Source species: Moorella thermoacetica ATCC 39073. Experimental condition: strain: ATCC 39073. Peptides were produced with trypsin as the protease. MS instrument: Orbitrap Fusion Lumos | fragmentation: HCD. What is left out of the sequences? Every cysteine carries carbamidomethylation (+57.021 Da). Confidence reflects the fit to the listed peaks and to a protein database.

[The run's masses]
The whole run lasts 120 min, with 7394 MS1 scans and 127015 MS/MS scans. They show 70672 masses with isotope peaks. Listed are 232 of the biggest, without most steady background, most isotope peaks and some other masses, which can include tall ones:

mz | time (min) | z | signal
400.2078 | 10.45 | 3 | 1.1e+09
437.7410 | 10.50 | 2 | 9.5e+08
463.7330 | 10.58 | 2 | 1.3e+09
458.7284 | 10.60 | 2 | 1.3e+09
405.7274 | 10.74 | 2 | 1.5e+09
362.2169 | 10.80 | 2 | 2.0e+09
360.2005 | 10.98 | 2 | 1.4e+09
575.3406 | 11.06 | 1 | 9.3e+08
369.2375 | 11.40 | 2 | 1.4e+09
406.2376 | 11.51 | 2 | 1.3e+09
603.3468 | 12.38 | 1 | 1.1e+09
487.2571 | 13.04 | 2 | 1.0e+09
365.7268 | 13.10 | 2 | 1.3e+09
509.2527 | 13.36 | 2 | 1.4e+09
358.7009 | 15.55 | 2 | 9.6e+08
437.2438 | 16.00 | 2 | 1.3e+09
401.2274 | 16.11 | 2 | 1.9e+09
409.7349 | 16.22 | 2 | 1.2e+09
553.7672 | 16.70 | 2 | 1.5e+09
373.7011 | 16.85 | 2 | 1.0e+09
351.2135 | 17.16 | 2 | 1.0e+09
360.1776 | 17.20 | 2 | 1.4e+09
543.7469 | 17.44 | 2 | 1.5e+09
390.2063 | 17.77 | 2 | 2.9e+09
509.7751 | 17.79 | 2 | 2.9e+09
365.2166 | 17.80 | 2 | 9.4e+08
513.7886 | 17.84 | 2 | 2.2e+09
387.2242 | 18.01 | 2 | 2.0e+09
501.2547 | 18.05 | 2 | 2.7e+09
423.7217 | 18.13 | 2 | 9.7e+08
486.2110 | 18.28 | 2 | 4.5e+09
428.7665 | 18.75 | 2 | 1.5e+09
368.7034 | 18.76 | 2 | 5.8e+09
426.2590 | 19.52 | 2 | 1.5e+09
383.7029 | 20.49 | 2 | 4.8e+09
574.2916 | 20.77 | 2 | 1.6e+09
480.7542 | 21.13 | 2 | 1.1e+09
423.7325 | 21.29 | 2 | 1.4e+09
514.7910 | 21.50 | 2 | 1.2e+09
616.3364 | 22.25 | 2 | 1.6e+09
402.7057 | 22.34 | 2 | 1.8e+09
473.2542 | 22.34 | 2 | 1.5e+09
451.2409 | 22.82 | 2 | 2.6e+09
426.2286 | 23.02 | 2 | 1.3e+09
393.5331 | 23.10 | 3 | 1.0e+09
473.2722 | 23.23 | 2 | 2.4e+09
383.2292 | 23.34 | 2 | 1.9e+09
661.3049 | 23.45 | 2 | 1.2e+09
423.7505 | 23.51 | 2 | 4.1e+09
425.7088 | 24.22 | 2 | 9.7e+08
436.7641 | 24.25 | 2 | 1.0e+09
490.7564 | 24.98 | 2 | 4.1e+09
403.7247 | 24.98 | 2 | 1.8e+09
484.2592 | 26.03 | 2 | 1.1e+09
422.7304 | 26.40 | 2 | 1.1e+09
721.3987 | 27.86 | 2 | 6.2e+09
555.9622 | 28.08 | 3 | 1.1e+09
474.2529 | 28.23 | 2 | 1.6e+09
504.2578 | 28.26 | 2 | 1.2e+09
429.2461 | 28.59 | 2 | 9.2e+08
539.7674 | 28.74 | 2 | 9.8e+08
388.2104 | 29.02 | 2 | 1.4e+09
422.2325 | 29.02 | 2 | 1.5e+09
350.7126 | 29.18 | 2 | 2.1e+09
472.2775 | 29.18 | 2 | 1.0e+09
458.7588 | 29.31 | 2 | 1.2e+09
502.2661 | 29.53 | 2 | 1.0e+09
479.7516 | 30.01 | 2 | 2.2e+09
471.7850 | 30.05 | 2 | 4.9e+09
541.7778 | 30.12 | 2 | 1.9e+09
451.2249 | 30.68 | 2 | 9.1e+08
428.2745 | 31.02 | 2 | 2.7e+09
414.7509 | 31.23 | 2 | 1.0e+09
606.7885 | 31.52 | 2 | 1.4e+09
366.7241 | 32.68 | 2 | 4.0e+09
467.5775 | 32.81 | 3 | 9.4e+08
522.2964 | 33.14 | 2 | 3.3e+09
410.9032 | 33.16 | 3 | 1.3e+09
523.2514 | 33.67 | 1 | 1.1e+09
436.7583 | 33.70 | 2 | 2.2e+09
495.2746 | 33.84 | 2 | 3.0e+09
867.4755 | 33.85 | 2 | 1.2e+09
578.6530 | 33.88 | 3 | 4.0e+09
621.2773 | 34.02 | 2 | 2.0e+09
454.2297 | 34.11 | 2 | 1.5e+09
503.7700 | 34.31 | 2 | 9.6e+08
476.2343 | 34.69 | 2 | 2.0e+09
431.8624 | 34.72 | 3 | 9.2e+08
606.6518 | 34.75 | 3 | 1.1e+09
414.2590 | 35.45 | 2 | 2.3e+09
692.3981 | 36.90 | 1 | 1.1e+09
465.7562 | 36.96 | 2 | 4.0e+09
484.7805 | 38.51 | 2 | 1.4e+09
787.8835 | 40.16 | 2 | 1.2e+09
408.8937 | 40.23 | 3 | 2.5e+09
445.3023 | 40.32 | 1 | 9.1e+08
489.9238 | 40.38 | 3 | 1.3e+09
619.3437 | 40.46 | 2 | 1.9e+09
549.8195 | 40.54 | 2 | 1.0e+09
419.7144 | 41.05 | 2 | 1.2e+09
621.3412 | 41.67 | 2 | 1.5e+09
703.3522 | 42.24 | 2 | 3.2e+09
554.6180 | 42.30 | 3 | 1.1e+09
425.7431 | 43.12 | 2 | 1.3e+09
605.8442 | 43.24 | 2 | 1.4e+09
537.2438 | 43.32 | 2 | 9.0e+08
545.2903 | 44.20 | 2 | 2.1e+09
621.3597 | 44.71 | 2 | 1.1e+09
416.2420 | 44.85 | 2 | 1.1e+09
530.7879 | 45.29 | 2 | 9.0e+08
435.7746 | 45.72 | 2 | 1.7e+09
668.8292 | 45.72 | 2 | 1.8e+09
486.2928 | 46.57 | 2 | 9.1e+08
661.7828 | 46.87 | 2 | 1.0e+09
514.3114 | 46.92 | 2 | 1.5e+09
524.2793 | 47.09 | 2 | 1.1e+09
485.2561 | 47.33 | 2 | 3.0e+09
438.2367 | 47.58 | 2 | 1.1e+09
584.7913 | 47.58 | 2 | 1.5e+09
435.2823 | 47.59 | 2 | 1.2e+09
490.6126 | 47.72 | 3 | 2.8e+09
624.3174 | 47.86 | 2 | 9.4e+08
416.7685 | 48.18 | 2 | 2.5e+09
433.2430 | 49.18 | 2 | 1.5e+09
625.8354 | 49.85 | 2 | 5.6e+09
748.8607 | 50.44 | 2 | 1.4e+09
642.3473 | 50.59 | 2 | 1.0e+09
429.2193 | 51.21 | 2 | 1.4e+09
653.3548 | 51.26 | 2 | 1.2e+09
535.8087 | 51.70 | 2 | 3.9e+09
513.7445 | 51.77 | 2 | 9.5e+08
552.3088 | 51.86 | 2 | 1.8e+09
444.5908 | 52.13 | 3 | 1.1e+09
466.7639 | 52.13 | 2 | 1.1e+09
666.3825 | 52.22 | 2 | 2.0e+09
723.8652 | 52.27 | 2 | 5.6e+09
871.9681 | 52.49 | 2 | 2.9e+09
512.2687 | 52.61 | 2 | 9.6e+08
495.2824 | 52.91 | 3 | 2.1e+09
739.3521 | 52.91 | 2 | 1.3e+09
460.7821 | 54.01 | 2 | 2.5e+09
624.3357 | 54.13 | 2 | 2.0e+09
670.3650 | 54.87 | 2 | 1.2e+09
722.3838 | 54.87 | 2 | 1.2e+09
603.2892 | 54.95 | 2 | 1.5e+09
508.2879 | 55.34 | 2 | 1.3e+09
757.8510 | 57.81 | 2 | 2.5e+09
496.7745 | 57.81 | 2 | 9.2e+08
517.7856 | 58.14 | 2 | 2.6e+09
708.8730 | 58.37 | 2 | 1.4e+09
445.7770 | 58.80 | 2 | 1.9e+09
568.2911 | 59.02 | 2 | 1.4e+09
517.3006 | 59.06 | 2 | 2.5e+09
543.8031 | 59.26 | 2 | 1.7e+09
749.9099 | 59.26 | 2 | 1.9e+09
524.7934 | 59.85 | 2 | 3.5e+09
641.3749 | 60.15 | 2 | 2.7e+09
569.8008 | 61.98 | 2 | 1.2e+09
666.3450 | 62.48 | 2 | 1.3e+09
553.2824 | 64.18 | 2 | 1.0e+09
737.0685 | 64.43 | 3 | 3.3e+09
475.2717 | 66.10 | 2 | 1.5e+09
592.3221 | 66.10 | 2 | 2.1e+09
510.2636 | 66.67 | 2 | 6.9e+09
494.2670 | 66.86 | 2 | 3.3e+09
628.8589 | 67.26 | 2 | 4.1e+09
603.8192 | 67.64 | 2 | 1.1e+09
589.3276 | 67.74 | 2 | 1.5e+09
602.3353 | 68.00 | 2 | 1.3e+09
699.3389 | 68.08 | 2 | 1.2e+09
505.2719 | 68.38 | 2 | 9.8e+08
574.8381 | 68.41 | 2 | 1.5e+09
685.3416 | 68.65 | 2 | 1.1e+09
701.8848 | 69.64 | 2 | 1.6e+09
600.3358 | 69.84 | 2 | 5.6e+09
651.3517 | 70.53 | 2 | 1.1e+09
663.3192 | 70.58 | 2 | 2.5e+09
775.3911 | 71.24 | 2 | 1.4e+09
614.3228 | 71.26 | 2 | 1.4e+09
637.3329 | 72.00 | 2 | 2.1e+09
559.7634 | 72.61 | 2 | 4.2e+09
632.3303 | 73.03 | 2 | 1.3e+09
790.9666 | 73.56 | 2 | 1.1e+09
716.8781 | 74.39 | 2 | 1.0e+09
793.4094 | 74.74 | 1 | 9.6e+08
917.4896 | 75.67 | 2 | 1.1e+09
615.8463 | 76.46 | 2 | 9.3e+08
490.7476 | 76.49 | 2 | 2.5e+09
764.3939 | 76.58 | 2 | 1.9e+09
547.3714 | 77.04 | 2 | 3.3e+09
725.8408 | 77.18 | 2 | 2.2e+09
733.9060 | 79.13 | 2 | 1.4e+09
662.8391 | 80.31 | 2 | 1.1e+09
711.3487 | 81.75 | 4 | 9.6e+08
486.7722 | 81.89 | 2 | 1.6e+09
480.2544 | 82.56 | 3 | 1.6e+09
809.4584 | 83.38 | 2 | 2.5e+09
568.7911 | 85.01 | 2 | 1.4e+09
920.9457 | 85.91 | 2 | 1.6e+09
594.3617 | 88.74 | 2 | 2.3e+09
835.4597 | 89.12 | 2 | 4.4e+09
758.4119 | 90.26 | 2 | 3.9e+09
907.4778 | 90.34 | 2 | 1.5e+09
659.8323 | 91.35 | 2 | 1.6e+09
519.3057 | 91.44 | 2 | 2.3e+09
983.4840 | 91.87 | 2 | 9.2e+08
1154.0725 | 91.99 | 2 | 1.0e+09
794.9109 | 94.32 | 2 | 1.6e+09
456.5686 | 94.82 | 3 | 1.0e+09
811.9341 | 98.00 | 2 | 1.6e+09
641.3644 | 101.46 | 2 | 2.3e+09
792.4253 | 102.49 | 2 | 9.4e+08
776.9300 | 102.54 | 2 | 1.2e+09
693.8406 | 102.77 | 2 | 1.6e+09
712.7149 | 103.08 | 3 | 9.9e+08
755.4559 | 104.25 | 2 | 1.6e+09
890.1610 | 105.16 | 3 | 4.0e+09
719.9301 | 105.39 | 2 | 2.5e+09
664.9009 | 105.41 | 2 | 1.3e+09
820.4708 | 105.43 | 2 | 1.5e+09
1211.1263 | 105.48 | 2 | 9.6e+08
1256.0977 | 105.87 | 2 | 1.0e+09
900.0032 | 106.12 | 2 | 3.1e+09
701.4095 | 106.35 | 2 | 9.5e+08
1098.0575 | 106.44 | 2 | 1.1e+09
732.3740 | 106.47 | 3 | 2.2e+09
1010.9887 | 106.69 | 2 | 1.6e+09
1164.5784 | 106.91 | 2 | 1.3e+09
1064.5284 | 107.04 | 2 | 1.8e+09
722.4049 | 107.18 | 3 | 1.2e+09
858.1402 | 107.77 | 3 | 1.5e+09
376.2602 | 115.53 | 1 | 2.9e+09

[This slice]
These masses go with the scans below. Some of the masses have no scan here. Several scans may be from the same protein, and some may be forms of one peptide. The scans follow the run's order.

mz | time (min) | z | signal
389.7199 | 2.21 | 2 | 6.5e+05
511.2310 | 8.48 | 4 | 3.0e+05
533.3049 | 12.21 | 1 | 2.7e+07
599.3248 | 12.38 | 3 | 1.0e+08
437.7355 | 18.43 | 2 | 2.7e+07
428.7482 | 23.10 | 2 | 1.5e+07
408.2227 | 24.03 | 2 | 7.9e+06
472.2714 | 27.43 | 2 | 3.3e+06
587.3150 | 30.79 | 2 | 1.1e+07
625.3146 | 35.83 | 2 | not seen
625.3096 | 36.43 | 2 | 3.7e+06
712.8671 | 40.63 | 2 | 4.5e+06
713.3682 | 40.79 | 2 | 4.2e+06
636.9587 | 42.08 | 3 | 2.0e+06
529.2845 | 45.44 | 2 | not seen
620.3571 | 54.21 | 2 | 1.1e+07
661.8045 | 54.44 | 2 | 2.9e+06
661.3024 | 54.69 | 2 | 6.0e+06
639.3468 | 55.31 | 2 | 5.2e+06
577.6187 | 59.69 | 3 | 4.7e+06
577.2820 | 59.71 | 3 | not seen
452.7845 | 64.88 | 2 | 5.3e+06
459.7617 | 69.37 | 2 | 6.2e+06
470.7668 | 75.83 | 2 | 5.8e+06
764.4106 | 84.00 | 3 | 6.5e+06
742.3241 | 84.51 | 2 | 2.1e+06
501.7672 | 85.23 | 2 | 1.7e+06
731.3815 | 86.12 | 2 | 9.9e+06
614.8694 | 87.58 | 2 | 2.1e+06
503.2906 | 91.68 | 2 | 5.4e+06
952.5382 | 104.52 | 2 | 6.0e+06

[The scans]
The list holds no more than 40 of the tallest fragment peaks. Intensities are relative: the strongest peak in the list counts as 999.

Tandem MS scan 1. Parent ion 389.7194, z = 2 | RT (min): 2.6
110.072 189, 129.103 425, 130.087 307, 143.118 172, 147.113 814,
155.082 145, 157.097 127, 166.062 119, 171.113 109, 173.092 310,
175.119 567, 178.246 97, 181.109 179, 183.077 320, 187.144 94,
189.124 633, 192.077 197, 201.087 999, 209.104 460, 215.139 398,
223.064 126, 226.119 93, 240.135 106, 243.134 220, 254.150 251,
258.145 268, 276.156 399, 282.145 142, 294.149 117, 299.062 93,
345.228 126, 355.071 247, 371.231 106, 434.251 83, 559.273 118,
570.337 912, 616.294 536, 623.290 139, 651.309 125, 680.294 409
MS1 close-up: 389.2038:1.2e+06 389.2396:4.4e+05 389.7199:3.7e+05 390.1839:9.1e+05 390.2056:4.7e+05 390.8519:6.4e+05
Marked peaks: no ion series assigned
Peptide call: unknown

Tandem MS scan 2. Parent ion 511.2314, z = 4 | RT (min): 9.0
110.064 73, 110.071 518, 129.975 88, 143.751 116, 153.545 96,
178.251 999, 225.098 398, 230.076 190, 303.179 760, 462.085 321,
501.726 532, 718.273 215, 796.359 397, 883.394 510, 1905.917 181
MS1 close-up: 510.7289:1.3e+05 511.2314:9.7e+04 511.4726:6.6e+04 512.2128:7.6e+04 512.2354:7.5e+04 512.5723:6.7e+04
Marked peaks: no ion series assigned
Peptide call: no peptide assigned

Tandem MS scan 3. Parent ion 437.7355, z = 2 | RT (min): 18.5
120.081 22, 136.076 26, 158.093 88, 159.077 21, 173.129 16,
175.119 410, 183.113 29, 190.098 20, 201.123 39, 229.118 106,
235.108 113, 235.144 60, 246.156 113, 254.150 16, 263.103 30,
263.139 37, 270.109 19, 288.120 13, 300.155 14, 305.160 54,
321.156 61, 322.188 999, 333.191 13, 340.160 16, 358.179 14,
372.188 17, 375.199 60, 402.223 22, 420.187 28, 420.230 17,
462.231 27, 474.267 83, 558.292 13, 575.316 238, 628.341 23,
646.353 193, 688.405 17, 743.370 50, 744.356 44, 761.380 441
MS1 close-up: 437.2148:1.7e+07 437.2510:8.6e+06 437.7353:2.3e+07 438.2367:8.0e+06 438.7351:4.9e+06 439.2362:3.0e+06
Marked peaks: 175.12 = y_1, 333.19 = y_3, 462.23 = y_4, 575.32 = y_5, 646.35 = y_6, 229.12 = b_2, 300.16 = b_3, 158.09 = y_1-NH3, 558.29 = y_5-NH3, 628.34 = y_6-H2O, 201.12 = a_2, 270.11 = internal EAS-H2O, 288.12 = internal EAS
Peptide call: EVALEASR - 98%

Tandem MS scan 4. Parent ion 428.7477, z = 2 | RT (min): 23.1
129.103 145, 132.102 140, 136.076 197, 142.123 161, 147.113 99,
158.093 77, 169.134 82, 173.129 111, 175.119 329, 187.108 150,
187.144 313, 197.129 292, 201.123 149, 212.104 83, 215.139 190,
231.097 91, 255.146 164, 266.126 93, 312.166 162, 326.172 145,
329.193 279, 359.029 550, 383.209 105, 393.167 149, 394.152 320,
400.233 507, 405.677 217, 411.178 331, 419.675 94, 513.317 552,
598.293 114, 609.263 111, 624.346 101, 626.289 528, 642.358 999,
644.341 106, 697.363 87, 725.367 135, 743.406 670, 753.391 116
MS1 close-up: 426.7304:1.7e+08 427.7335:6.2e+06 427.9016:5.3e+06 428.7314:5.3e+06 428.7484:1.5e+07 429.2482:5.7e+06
Marked peaks: 175.12 = y_1, 329.19 = y_3, 400.23 = y_4, 513.32 = y_5, 642.36 = y_6, 743.41 = y_7, 215.14 = b_2, 158.09 = y_1-NH3, 255.15 = y_2-NH3, 312.17 = y_3-NH3, 383.21 = y_4-NH3, 624.35 = y_6-H2O, 197.13 = b_2-H2O, 326.17 = b_3-H2O, 187.14 = a_2, 231.10 = internal TE
Peptide call: LTELAGPR - 99%

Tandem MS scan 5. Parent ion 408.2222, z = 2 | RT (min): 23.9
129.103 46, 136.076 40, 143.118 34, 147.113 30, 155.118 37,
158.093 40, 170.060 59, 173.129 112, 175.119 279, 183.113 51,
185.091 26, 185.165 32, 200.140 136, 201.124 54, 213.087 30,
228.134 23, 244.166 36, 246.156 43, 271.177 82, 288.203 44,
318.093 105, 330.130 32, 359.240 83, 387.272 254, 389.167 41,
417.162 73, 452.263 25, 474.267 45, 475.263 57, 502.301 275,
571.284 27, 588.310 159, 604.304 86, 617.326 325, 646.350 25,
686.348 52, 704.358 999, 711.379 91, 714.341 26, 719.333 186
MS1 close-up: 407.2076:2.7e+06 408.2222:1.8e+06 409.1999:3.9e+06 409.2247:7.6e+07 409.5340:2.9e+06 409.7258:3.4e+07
Marked peaks: 175.12 = y_1, 246.16 = y_2, 359.24 = y_3, 474.27 = y_4, 588.31 = y_5, 228.13 = b_2, 158.09 = y_1-NH3, 571.28 = y_5-NH3, 200.14 = a_2
Peptide call: NLNDLAR - 99%

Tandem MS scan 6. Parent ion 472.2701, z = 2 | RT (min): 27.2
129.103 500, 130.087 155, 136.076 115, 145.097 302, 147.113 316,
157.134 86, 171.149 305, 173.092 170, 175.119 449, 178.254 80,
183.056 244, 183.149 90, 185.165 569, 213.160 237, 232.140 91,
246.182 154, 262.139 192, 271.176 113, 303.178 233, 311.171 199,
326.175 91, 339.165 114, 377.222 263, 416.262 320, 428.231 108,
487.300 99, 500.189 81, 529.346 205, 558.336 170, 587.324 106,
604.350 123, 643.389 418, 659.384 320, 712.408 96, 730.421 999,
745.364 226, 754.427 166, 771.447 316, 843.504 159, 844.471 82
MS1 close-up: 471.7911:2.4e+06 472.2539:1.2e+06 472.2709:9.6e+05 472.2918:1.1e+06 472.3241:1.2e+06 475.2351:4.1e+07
Marked peaks: 175.12 = y_1, 232.14 = y_2, 303.18 = y_3, 416.26 = y_4, 529.35 = y_5, 643.39 = y_6, 771.45 = y_7, 173.09 = b_2, 754.43 = y_7-NH3, 145.10 = a_2
Peptide call: TAQNLLAGR - 99%

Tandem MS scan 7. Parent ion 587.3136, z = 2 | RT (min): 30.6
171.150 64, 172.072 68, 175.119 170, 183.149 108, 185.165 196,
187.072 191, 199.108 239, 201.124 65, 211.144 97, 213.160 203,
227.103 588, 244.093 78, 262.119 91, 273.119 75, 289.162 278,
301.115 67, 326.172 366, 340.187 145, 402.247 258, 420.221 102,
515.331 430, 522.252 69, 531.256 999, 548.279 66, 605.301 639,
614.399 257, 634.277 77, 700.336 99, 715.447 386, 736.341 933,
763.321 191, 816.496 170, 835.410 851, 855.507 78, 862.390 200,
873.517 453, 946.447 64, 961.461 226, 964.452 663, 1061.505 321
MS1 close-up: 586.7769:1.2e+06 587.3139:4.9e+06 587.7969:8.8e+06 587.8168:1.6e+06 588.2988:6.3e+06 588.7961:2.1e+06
Marked peaks: 175.12 = y_1, 289.16 = y_3, 402.25 = y_4, 515.33 = y_5, 614.40 = y_6, 715.45 = y_7, 816.50 = y_8, 873.52 = y_9, 172.07 = b_3, 301.12 = b_4, 855.51 = y_9-H2O, 273.12 = a_4, 244.09 = internal GGE
Peptide call: GGGEGTTVIIGGR - 99%
Probable co-eluting peptide: IPEVMGQSGTR, charge 2, m/z 587.80; its peaks: 211.14 = b_2, 340.19 = b_3, 420.22 = y_4, 548.28 = y_5, 605.30 = y_6, 736.34 = y_7, 835.41 = y_8, 964.45 = y_9, 1061.51 = y_10

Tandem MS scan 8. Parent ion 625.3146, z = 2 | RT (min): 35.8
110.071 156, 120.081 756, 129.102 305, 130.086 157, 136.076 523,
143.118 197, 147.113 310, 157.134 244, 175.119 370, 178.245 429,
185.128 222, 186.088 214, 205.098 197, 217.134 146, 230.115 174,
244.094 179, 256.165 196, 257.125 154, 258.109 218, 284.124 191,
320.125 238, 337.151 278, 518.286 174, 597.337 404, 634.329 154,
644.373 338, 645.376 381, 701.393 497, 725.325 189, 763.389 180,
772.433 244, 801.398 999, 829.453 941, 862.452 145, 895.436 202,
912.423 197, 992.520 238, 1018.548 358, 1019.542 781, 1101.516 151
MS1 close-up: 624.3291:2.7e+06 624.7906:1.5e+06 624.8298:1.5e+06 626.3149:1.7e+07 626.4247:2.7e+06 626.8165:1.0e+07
Marked peaks: 175.12 = y_1, 644.37 = y_6, 701.39 = y_7, 772.43 = y_8, 829.45 = y_9, 992.52 = y_10, 258.11 = b_3, 230.12 = a_3, 186.09 = internal GAG, 257.13 = internal GAGA, 136.08 = imm. Y
Peptide call: ADAYGAGAVEVAR - 99%

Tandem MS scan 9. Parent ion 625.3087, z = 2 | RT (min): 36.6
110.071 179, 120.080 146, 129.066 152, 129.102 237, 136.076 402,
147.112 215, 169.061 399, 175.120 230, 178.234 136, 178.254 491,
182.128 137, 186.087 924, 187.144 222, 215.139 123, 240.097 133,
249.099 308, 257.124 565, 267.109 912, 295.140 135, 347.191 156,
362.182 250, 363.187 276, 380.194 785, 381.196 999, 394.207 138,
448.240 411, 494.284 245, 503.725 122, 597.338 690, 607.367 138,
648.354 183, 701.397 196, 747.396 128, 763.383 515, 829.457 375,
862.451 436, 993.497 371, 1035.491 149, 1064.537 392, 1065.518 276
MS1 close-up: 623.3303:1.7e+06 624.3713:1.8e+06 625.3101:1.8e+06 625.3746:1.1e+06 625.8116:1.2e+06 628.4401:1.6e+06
Same precursor as scan 8. The peaks in common include that scan's y_1, y_7 and y_9.
Marked peaks: 175.12 = y_1, 701.40 = y_7, 829.46 = y_9, 169.06 = b_2-H2O, 240.10 = b_3-H2O, 136.08 = imm. Y
Peptide call: ADAYGAGAVEVAR - 90%

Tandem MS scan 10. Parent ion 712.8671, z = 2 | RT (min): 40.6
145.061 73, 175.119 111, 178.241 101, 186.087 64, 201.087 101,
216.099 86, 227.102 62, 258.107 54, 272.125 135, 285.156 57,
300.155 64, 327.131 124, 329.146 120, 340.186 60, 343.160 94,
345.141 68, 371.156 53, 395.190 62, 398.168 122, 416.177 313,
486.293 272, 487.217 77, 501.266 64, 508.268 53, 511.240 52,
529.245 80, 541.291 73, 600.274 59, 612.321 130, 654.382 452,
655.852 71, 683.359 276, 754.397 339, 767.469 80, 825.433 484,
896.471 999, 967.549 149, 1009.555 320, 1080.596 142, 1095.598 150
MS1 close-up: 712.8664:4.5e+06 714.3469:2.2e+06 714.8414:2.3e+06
Marked peaks: 175.12 = y_1, 612.32 = y_6, 683.36 = y_7, 754.40 = y_8, 825.43 = y_9, 896.47 = y_10, 1009.56 = y_11, 1080.60 = y_12, 145.06 = b_2, 216.10 = b_3, 345.14 = b_4, 416.18 = b_5, 327.13 = b_4-H2O, 398.17 = b_5-H2O, 201.09 = internal AE, 258.11 = internal GAE, 272.13 = internal AEA, 285.16 = internal AAAA, 329.15 = internal GAEA
Peptide call: SGAEAIAAAAAATGHR - 99%
Probable co-eluting peptide: GSGQGAAEIPAPEIK, charge 2, m/z 712.87; its peaks: 486.29 = y_4, 654.38 = y_6, 767.47 = y_7, 967.55 = y_9, 1095.60 = y_11

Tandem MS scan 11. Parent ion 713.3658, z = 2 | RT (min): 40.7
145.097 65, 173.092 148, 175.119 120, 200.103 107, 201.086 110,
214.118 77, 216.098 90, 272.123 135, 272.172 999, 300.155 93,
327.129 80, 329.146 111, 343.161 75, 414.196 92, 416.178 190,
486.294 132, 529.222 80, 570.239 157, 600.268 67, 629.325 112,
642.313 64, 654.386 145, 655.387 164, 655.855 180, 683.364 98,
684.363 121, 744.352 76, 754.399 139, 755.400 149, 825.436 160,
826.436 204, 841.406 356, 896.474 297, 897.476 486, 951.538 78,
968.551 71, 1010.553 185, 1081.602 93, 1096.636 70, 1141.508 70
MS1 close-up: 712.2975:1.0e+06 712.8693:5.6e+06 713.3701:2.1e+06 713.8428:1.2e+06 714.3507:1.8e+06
Marked peaks: 175.12 = y_1, 683.36 = y_7, 754.40 = y_8, 825.44 = y_9, 896.47 = y_10, 216.10 = b_3, 416.18 = b_5, 327.13 = b_4-H2O, 684.36 = y_7 M+1, 755.40 = y_8 M+1, 826.44 = y_9 M+1, 897.48 = y_10 M+1
Peptide call: SGAEAIAAAAAATGHR picked at isotope +1 - 90%

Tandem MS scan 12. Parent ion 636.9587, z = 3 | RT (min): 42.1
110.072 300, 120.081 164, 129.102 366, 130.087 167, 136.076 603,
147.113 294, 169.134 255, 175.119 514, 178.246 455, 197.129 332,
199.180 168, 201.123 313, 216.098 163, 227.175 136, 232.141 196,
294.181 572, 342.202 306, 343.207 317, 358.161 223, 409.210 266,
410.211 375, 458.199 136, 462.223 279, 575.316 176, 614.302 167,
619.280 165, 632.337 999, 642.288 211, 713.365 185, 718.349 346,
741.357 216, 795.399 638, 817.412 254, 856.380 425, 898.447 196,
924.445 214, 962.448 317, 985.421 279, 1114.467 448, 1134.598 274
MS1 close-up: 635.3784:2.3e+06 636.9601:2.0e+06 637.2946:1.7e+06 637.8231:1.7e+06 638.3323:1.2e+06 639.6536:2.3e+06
Marked peaks: 175.12 = y_1, 232.14 = y_2, 575.32 = y_5, 632.34 = y_6, 795.40 = y_7, 924.45 = y_8, 458.20 = b_4, 642.29 = b_6, 741.36 = b_7, 856.38 = b_8, 985.42 = b_9, 1114.47 = b_10, 136.08 = imm. Y
Peptide call: GRDEPSVDEEYGLTEGR - 99%

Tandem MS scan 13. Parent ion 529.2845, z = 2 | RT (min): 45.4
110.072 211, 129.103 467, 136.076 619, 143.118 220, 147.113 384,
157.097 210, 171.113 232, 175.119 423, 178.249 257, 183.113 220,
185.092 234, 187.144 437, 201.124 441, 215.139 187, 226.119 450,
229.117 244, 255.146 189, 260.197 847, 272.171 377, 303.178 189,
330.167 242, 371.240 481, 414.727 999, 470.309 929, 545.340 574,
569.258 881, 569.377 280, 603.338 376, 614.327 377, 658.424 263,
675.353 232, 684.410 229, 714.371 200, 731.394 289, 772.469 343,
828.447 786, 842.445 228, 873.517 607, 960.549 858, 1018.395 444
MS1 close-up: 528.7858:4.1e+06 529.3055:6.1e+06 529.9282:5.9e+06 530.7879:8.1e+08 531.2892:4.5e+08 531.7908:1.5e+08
Marked peaks: 147.11 = y_1, 260.20 = y_2, 603.34 = y_5, 731.39 = y_6, 828.45 = y_7, 414.73 = y_7^2, 229.12 = b_2, 129.10 = y_1-H2O, 714.37 = y_6-NH3, 201.12 = a_2, 569.26 = internal PQLDD
Peptide call: LDPQLDDIK picked at isotope +1 - 99%

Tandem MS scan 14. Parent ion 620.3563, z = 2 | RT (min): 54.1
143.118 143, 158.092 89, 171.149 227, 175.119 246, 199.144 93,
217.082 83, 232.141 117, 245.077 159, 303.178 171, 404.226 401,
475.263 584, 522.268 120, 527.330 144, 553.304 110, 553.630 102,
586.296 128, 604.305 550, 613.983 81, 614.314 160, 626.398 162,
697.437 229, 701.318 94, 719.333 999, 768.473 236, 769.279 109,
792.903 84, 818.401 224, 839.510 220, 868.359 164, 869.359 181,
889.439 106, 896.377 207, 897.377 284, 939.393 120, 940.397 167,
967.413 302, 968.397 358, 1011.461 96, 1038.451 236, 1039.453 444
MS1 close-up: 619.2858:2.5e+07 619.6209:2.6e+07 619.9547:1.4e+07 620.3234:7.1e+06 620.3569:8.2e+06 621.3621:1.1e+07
Marked peaks: 175.12 = y_1, 527.33 = y_5, 626.40 = y_6, 697.44 = y_7, 768.47 = y_8, 839.51 = y_9, 614.31 = b_7, 158.09 = y_1-NH3
Peptide call: TGLEAAAVAPLAR - 99%

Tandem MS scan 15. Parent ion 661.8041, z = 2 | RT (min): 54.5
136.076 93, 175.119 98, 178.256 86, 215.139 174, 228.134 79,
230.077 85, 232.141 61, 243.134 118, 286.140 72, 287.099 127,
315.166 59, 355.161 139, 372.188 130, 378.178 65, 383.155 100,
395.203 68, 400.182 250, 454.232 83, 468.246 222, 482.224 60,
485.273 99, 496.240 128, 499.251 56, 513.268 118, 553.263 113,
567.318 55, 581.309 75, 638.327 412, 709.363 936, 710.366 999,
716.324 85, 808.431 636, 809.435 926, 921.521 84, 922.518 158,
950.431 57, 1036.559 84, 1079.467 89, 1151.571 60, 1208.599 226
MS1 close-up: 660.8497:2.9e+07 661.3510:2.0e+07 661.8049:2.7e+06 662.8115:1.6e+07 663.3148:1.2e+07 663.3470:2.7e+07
Marked peaks: 496.24 = y_4, 553.26 = y_5, 716.32 = y_6, 950.43 = y_8, 1079.47 = y_9, 243.13 = b_2, 315.17 = y_3-H2O, 215.14 = a_2, 136.08 = imm. Y
Peptide call: LEESFYGYEGK picked at isotope +1 - 90%

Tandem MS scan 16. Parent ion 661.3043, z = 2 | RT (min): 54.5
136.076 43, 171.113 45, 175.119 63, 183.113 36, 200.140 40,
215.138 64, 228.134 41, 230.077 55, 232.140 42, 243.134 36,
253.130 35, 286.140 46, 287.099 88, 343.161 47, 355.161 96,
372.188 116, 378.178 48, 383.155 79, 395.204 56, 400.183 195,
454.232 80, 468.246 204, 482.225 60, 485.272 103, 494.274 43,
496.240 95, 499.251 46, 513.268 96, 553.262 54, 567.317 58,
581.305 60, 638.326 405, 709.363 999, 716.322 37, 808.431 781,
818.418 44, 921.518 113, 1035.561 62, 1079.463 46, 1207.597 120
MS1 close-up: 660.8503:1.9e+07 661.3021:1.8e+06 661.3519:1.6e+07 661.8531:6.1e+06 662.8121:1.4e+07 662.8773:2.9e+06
Marked peaks: 496.24 = y_4, 553.26 = y_5, 716.32 = y_6, 1079.46 = y_9, 243.13 = b_2, 215.14 = a_2, 136.08 = imm. Y
Peptide call: LEESFYGYEGK - 90%
Probable co-eluting peptide: IGDNLVAGSVYGR, charge 2, m/z 660.85; its peaks: 171.11 = b_2, 175.12 = y_1, 232.14 = y_2, 286.14 = b_3, 395.20 = y_3, 400.18 = b_4, 494.27 = y_4, 513.27 = b_5, 581.31 = y_5, 638.33 = y_6, 709.36 = y_7, 808.43 = y_8, 921.52 = y_9, 1035.56 = y_10

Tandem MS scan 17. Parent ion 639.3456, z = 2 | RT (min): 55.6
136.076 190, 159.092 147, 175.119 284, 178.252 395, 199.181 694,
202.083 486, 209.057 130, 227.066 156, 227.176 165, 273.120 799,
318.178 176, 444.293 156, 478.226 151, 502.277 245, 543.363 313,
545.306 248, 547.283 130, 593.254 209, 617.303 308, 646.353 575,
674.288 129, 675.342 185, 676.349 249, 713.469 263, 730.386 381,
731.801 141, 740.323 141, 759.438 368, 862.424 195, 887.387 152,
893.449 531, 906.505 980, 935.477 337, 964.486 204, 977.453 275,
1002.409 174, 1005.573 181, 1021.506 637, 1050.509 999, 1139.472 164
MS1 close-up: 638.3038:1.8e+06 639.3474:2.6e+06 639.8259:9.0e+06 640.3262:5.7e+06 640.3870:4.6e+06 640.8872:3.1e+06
Marked peaks: 318.18 = y_4, 545.31 = y_7, 646.35 = y_8, 759.44 = y_9, 906.51 = y_10, 1005.57 = y_11, 202.08 = b_2, 273.12 = b_3
Peptide call: SNAVFITGGLGGGK - 99%
Probable co-eluting peptide: GSIGAYLDANAAR, charge 2, m/z 639.83; its peaks: 175.12 = y_1, 502.28 = y_5, 617.30 = y_6, 730.39 = y_7, 893.45 = y_8, 964.49 = y_9, 1021.51 = y_10

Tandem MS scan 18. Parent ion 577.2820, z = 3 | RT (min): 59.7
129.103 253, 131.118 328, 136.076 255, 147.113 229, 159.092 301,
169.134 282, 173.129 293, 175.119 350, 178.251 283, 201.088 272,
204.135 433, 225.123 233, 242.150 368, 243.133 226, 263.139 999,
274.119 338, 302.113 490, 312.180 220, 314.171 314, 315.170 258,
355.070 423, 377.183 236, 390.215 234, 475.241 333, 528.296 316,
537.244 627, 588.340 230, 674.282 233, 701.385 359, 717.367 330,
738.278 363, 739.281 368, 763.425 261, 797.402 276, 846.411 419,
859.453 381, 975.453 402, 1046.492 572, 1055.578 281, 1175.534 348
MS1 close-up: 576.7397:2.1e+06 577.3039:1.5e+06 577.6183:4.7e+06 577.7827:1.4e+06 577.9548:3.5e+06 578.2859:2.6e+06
Marked peaks: 175.12 = y_1, 312.18 = y_2, 475.24 = y_3, 717.37 = y_5, 846.41 = y_6, 975.45 = y_7, 1046.49 = y_8, 1175.53 = y_9, 242.15 = b_2, 225.12 = b_2-NH3, 314.17 = internal EAL, 136.08 = imm. Y
Peptide call: LQEALEAEEELYHR - 90%

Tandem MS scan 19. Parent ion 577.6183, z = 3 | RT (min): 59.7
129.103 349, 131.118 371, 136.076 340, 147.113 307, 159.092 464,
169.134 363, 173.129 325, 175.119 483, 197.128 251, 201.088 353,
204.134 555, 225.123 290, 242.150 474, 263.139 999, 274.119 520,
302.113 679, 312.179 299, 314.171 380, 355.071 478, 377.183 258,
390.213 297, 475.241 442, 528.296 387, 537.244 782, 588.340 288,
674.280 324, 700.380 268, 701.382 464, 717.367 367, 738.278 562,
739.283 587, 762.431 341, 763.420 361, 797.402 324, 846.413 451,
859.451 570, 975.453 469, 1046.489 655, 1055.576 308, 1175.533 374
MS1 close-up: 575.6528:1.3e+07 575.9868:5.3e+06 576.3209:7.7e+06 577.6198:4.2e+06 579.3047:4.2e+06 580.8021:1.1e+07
Marked peaks: 175.12 = y_1, 312.18 = y_2, 475.24 = y_3, 717.37 = y_5, 846.41 = y_6, 975.45 = y_7, 1046.49 = y_8, 1175.53 = y_9, 242.15 = b_2, 225.12 = b_2-NH3, 314.17 = internal EAL, 136.08 = imm. Y
Peptide call: LQEALEAEEELYHR picked at isotope +1 - 99%

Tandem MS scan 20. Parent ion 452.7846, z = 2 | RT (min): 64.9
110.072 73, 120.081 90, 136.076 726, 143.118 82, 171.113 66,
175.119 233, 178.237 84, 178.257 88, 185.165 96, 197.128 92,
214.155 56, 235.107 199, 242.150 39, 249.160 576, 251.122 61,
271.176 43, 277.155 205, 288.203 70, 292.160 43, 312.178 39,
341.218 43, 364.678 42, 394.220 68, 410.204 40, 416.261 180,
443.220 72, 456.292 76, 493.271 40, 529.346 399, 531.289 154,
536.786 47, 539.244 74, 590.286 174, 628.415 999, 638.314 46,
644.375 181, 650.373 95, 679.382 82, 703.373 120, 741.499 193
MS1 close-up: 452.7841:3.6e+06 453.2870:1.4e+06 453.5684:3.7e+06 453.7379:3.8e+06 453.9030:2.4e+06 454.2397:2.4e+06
Marked peaks: 175.12 = y_1, 288.20 = y_2, 416.26 = y_3, 529.35 = y_4, 628.42 = y_5, 741.50 = y_6, 277.16 = b_2, 271.18 = y_2-NH3, 249.16 = a_2, 214.16 = internal LQ-CO, 242.15 = internal LQ, 341.22 = internal VLQ, 136.08 = imm. Y
Peptide call: YLVLQLR - 99%

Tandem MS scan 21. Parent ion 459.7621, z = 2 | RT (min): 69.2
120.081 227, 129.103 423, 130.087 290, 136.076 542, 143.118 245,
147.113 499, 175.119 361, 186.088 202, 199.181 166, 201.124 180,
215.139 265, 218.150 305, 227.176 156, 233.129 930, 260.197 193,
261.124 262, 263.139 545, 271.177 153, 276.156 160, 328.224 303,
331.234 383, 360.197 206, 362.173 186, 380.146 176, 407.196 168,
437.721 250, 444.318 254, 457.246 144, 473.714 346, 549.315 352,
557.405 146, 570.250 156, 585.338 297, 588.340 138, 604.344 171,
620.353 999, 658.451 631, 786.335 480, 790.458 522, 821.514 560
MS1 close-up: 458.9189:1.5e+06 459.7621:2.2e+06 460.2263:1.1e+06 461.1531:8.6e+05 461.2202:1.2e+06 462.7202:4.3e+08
Marked peaks: 175.12 = y_1, 549.32 = y_4, 620.35 = y_5, 790.46 = y_7, 186.09 = b_3, 120.08 = imm. F
Peptide call: GAGLANLFR - 99%

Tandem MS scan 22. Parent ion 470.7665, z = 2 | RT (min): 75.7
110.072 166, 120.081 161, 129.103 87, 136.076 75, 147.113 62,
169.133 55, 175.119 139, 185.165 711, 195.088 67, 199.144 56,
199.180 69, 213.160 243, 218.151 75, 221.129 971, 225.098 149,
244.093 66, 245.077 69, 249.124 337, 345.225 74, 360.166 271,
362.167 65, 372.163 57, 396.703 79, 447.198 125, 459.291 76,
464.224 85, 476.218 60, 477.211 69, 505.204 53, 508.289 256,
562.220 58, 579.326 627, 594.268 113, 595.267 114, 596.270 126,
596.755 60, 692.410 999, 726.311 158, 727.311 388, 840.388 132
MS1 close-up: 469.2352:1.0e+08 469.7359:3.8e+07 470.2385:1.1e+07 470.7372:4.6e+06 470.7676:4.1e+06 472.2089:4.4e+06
Marked peaks: 175.12 = y_1, 345.23 = y_3, 508.29 = y_4, 579.33 = y_5, 692.41 = y_6, 249.12 = b_2, 221.13 = a_2, 120.08 = imm. F, 136.08 = imm. Y
Peptide call: TFLAYLGR - 99%

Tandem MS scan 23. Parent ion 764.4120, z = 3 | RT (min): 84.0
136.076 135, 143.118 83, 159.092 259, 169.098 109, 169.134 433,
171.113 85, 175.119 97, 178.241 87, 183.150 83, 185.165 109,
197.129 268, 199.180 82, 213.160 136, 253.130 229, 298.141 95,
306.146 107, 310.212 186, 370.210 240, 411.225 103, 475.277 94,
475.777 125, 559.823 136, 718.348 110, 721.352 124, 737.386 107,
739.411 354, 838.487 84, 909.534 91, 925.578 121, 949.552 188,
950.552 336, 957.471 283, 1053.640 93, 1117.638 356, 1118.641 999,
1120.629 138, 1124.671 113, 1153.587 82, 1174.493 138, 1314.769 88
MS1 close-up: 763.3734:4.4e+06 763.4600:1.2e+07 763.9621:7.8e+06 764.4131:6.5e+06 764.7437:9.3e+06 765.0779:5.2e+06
Marked peaks: 737.39 = y_7, 957.47 = y_9, 1153.59 = y_11, 739.41 = b_6, 370.21 = b_6^2, 838.49 = b_7, 909.53 = b_8, 1120.63 = b_11-H2O, 199.18 = a_2, 136.08 = imm. Y
Peptide call: ILFIHDVAAGTPVGYGGDYVVK - 90%

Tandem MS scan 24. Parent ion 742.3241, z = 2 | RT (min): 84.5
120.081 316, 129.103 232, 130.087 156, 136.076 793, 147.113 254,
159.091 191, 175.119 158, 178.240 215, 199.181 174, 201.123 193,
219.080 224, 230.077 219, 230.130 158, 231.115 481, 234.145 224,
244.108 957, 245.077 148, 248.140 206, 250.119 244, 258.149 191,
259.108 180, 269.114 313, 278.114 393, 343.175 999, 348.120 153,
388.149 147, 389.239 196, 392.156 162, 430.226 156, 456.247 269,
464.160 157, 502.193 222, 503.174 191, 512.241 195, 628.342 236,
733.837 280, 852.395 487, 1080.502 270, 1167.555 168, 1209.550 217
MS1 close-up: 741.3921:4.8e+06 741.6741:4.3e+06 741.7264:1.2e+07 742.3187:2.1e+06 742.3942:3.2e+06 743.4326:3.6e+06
Marked peaks: no ion series assigned
Peptide call: unassigned

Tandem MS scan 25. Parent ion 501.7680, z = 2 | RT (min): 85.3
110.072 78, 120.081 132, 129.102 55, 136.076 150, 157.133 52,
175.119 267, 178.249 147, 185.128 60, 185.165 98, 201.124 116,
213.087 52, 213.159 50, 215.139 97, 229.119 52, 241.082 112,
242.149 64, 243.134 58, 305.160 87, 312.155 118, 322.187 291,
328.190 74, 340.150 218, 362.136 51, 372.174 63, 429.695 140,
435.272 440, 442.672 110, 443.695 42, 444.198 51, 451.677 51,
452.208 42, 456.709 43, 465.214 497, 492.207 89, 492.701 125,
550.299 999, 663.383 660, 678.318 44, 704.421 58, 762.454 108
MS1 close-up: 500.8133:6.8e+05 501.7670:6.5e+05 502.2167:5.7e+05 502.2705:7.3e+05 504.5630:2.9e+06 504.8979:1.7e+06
Marked peaks: 175.12 = y_1, 322.19 = y_2, 435.27 = y_3, 550.30 = y_4, 663.38 = y_5, 762.45 = y_6, 241.08 = b_2, 340.15 = b_3, 305.16 = y_2-NH3, 213.09 = a_2, 312.16 = a_3, 185.17 = internal VL-CO, 201.12 = internal EV-CO, 213.16 = internal VL, 229.12 = internal EV, 120.08 = imm. F
Peptide call: (-17.03)-QEVLDIFR - 99%

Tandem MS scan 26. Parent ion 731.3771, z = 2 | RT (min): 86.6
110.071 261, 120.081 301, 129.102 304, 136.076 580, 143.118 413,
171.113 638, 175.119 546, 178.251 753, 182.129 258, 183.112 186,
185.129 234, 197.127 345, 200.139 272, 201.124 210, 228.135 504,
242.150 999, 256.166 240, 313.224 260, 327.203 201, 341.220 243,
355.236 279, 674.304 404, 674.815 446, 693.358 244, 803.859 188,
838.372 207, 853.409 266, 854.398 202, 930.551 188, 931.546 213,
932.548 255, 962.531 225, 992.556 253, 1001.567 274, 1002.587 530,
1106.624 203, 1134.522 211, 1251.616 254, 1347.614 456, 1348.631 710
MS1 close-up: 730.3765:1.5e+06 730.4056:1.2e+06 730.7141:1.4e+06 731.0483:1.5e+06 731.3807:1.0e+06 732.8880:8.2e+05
Marked peaks: no ion series assigned
Peptide call: unidentified

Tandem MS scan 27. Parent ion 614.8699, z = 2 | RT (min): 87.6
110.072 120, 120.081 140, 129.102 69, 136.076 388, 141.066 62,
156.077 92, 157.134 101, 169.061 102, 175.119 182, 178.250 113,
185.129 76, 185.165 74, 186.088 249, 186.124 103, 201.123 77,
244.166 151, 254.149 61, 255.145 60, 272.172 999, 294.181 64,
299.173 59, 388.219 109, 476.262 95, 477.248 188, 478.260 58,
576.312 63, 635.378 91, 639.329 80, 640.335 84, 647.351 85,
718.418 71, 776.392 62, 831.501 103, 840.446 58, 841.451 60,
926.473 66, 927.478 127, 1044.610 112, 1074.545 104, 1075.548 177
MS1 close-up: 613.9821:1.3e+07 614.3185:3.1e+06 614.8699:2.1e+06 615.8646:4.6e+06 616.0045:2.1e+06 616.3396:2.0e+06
Marked peaks: 244.17 = y_2, 718.42 = y_6, 831.50 = y_7, 1044.61 = y_10, 185.13 = b_2, 299.17 = b_4, 129.10 = y_1-H2O, 157.13 = a_2, 120.08 = imm. F
Peptide call: LAGGVLFVIDPK - 90%

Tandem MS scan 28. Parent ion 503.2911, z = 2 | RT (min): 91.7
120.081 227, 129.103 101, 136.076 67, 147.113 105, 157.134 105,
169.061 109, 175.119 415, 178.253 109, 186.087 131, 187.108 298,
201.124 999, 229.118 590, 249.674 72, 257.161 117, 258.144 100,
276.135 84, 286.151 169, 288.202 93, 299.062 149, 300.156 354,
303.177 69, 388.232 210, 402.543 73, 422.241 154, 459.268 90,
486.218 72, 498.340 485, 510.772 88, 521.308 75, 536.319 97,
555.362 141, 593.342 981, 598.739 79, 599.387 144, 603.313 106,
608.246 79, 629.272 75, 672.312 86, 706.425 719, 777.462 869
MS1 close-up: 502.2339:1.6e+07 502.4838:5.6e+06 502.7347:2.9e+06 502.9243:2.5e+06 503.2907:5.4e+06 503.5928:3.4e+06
Marked peaks: 175.12 = y_1, 288.20 = y_2, 536.32 = y_4, 593.34 = y_5, 706.43 = y_6, 777.46 = y_7, 229.12 = b_2, 300.16 = b_3, 201.12 = a_2, 120.08 = imm. F
Peptide call: DLALGTFLR - 99%

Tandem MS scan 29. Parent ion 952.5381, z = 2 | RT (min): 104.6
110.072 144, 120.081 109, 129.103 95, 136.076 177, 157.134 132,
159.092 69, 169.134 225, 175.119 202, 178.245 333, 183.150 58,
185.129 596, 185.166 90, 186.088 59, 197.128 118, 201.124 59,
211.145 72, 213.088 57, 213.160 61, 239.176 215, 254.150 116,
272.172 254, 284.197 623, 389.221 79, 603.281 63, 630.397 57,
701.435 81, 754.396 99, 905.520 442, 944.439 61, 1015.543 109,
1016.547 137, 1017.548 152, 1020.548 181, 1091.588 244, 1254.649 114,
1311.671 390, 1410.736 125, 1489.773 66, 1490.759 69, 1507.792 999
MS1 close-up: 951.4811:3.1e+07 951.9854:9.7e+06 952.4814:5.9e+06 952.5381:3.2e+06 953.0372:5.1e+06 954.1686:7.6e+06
Marked peaks: 175.12 = y_1, 630.40 = y_6, 701.44 = y_7, 905.52 = y_9, 1020.55 = y_10, 1091.59 = y_11, 1254.65 = y_12, 1311.67 = y_13, 1410.74 = y_14, 1507.79 = y_15, 754.40 = y_15^2, 185.13 = b_2, 284.20 = b_3, 1489.77 = y_15-H2O, 1490.76 = y_15-NH3, 157.13 = a_2, 169.13 = internal PV-CO, 183.15 = internal IP-CO, 185.17 = internal VI-CO, 197.13 = internal PV, 211.15 = internal IP, 213.16 = internal VI, 254.15 = internal PVG, 389.22 = internal GFAL, 603.28 = internal PVGYAD, 120.08 = imm. F, 136.08 = imm. Y
Peptide call: LAVIPVGYADGFALTAVAR - 99%

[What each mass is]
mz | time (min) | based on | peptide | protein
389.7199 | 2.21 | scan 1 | unlabelled | -
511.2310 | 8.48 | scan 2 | unlabelled | -
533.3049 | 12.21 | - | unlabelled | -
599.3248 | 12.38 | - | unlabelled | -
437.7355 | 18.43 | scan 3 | EVALEASR | AAA-like domain protein (Q2RLP7)
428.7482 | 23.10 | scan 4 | LTELAGPR | Alanine racemase (Q2RFV0)
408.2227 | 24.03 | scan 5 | NLNDLAR | Alanine racemase (Q2RFV0)
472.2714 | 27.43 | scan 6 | TAQNLLAGR | AAA-like domain protein (Q2RLP7)
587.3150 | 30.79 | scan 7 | GGGEGTTVIIGGR | Alanine racemase (Q2RFV0)
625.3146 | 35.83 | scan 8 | ADAYGAGAVEVAR | Alanine racemase (Q2RFV0)
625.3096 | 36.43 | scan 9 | ADAYGAGAVEVAR | Alanine racemase (Q2RFV0)
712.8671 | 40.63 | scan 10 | SGAEAIAAAAAATGHR | Alanine racemase (Q2RFV0)
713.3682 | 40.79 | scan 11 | SGAEAIAAAAAATGHR picked at isotope +1 | Alanine racemase (Q2RFV0)
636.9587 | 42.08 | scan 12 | GRDEPSVDEEYGLTEGR | AAA-like domain protein (Q2RLP7)
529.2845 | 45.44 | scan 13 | LDPQLDDIK picked at isotope +1 | AAA-like domain protein (Q2RLP7)
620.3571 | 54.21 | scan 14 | TGLEAAAVAPLAR | Alanine racemase (Q2RFV0)
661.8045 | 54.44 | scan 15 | LEESFYGYEGK picked at isotope +1 | AAA-like domain protein (Q2RLP7)
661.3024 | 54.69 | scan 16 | LEESFYGYEGK | AAA-like domain protein (Q2RLP7)
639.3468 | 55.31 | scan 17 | SNAVFITGGLGGGK | AAA-like domain protein (Q2RLP7)
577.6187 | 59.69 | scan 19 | LQEALEAEEELYHR picked at isotope +1 | AAA-like domain protein (Q2RLP7)
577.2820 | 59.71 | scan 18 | LQEALEAEEELYHR | AAA-like domain protein (Q2RLP7)
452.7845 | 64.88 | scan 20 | YLVLQLR | AAA-like domain protein (Q2RLP7)
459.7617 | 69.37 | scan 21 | GAGLANLFR | AAA-like domain protein (Q2RLP7)
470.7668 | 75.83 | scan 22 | TFLAYLGR | Alanine racemase (Q2RFV0)
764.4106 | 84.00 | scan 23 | ILFIHDVAAGTPVGYGGDYVVK | Alanine racemase (Q2RFV0)
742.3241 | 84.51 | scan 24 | unlabelled | -
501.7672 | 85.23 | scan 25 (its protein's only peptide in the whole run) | (-17.03)-QEVLDIFR | pyrE (rests on one peptide)
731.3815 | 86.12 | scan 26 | unlabelled | -
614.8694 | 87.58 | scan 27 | LAGGVLFVIDPK | AAA-like domain protein (Q2RLP7)
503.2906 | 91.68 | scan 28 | DLALGTFLR | AAA-like domain protein (Q2RLP7)
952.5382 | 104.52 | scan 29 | LAVIPVGYADGFALTAVAR | Alanine racemase (Q2RFV0)

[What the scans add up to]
- Scans 3, 6, 12, 13, 15, 16, 17, 18, 19, 20, 21, 27 and 28: 11 peptides of AAA-like domain protein (Moth_0308, Q2RLP7). These scans cover residues 46-56, 86-93, 112-127, 135-143, 154-167, 305-321, 441-454, 467-478, 625-633 and 753-761 of its 807 residues.
- Scans 4, 5, 7, 8, 9, 10, 11, 14, 22, 23 and 29: 9 peptides of Alanine racemase (Moth_2407, Q2RFV0). These scans cover residues 6-13, 45-57, 114-129, 143-155, 255-276, 281-299, 302-308 and 313-333 of its 409 residues.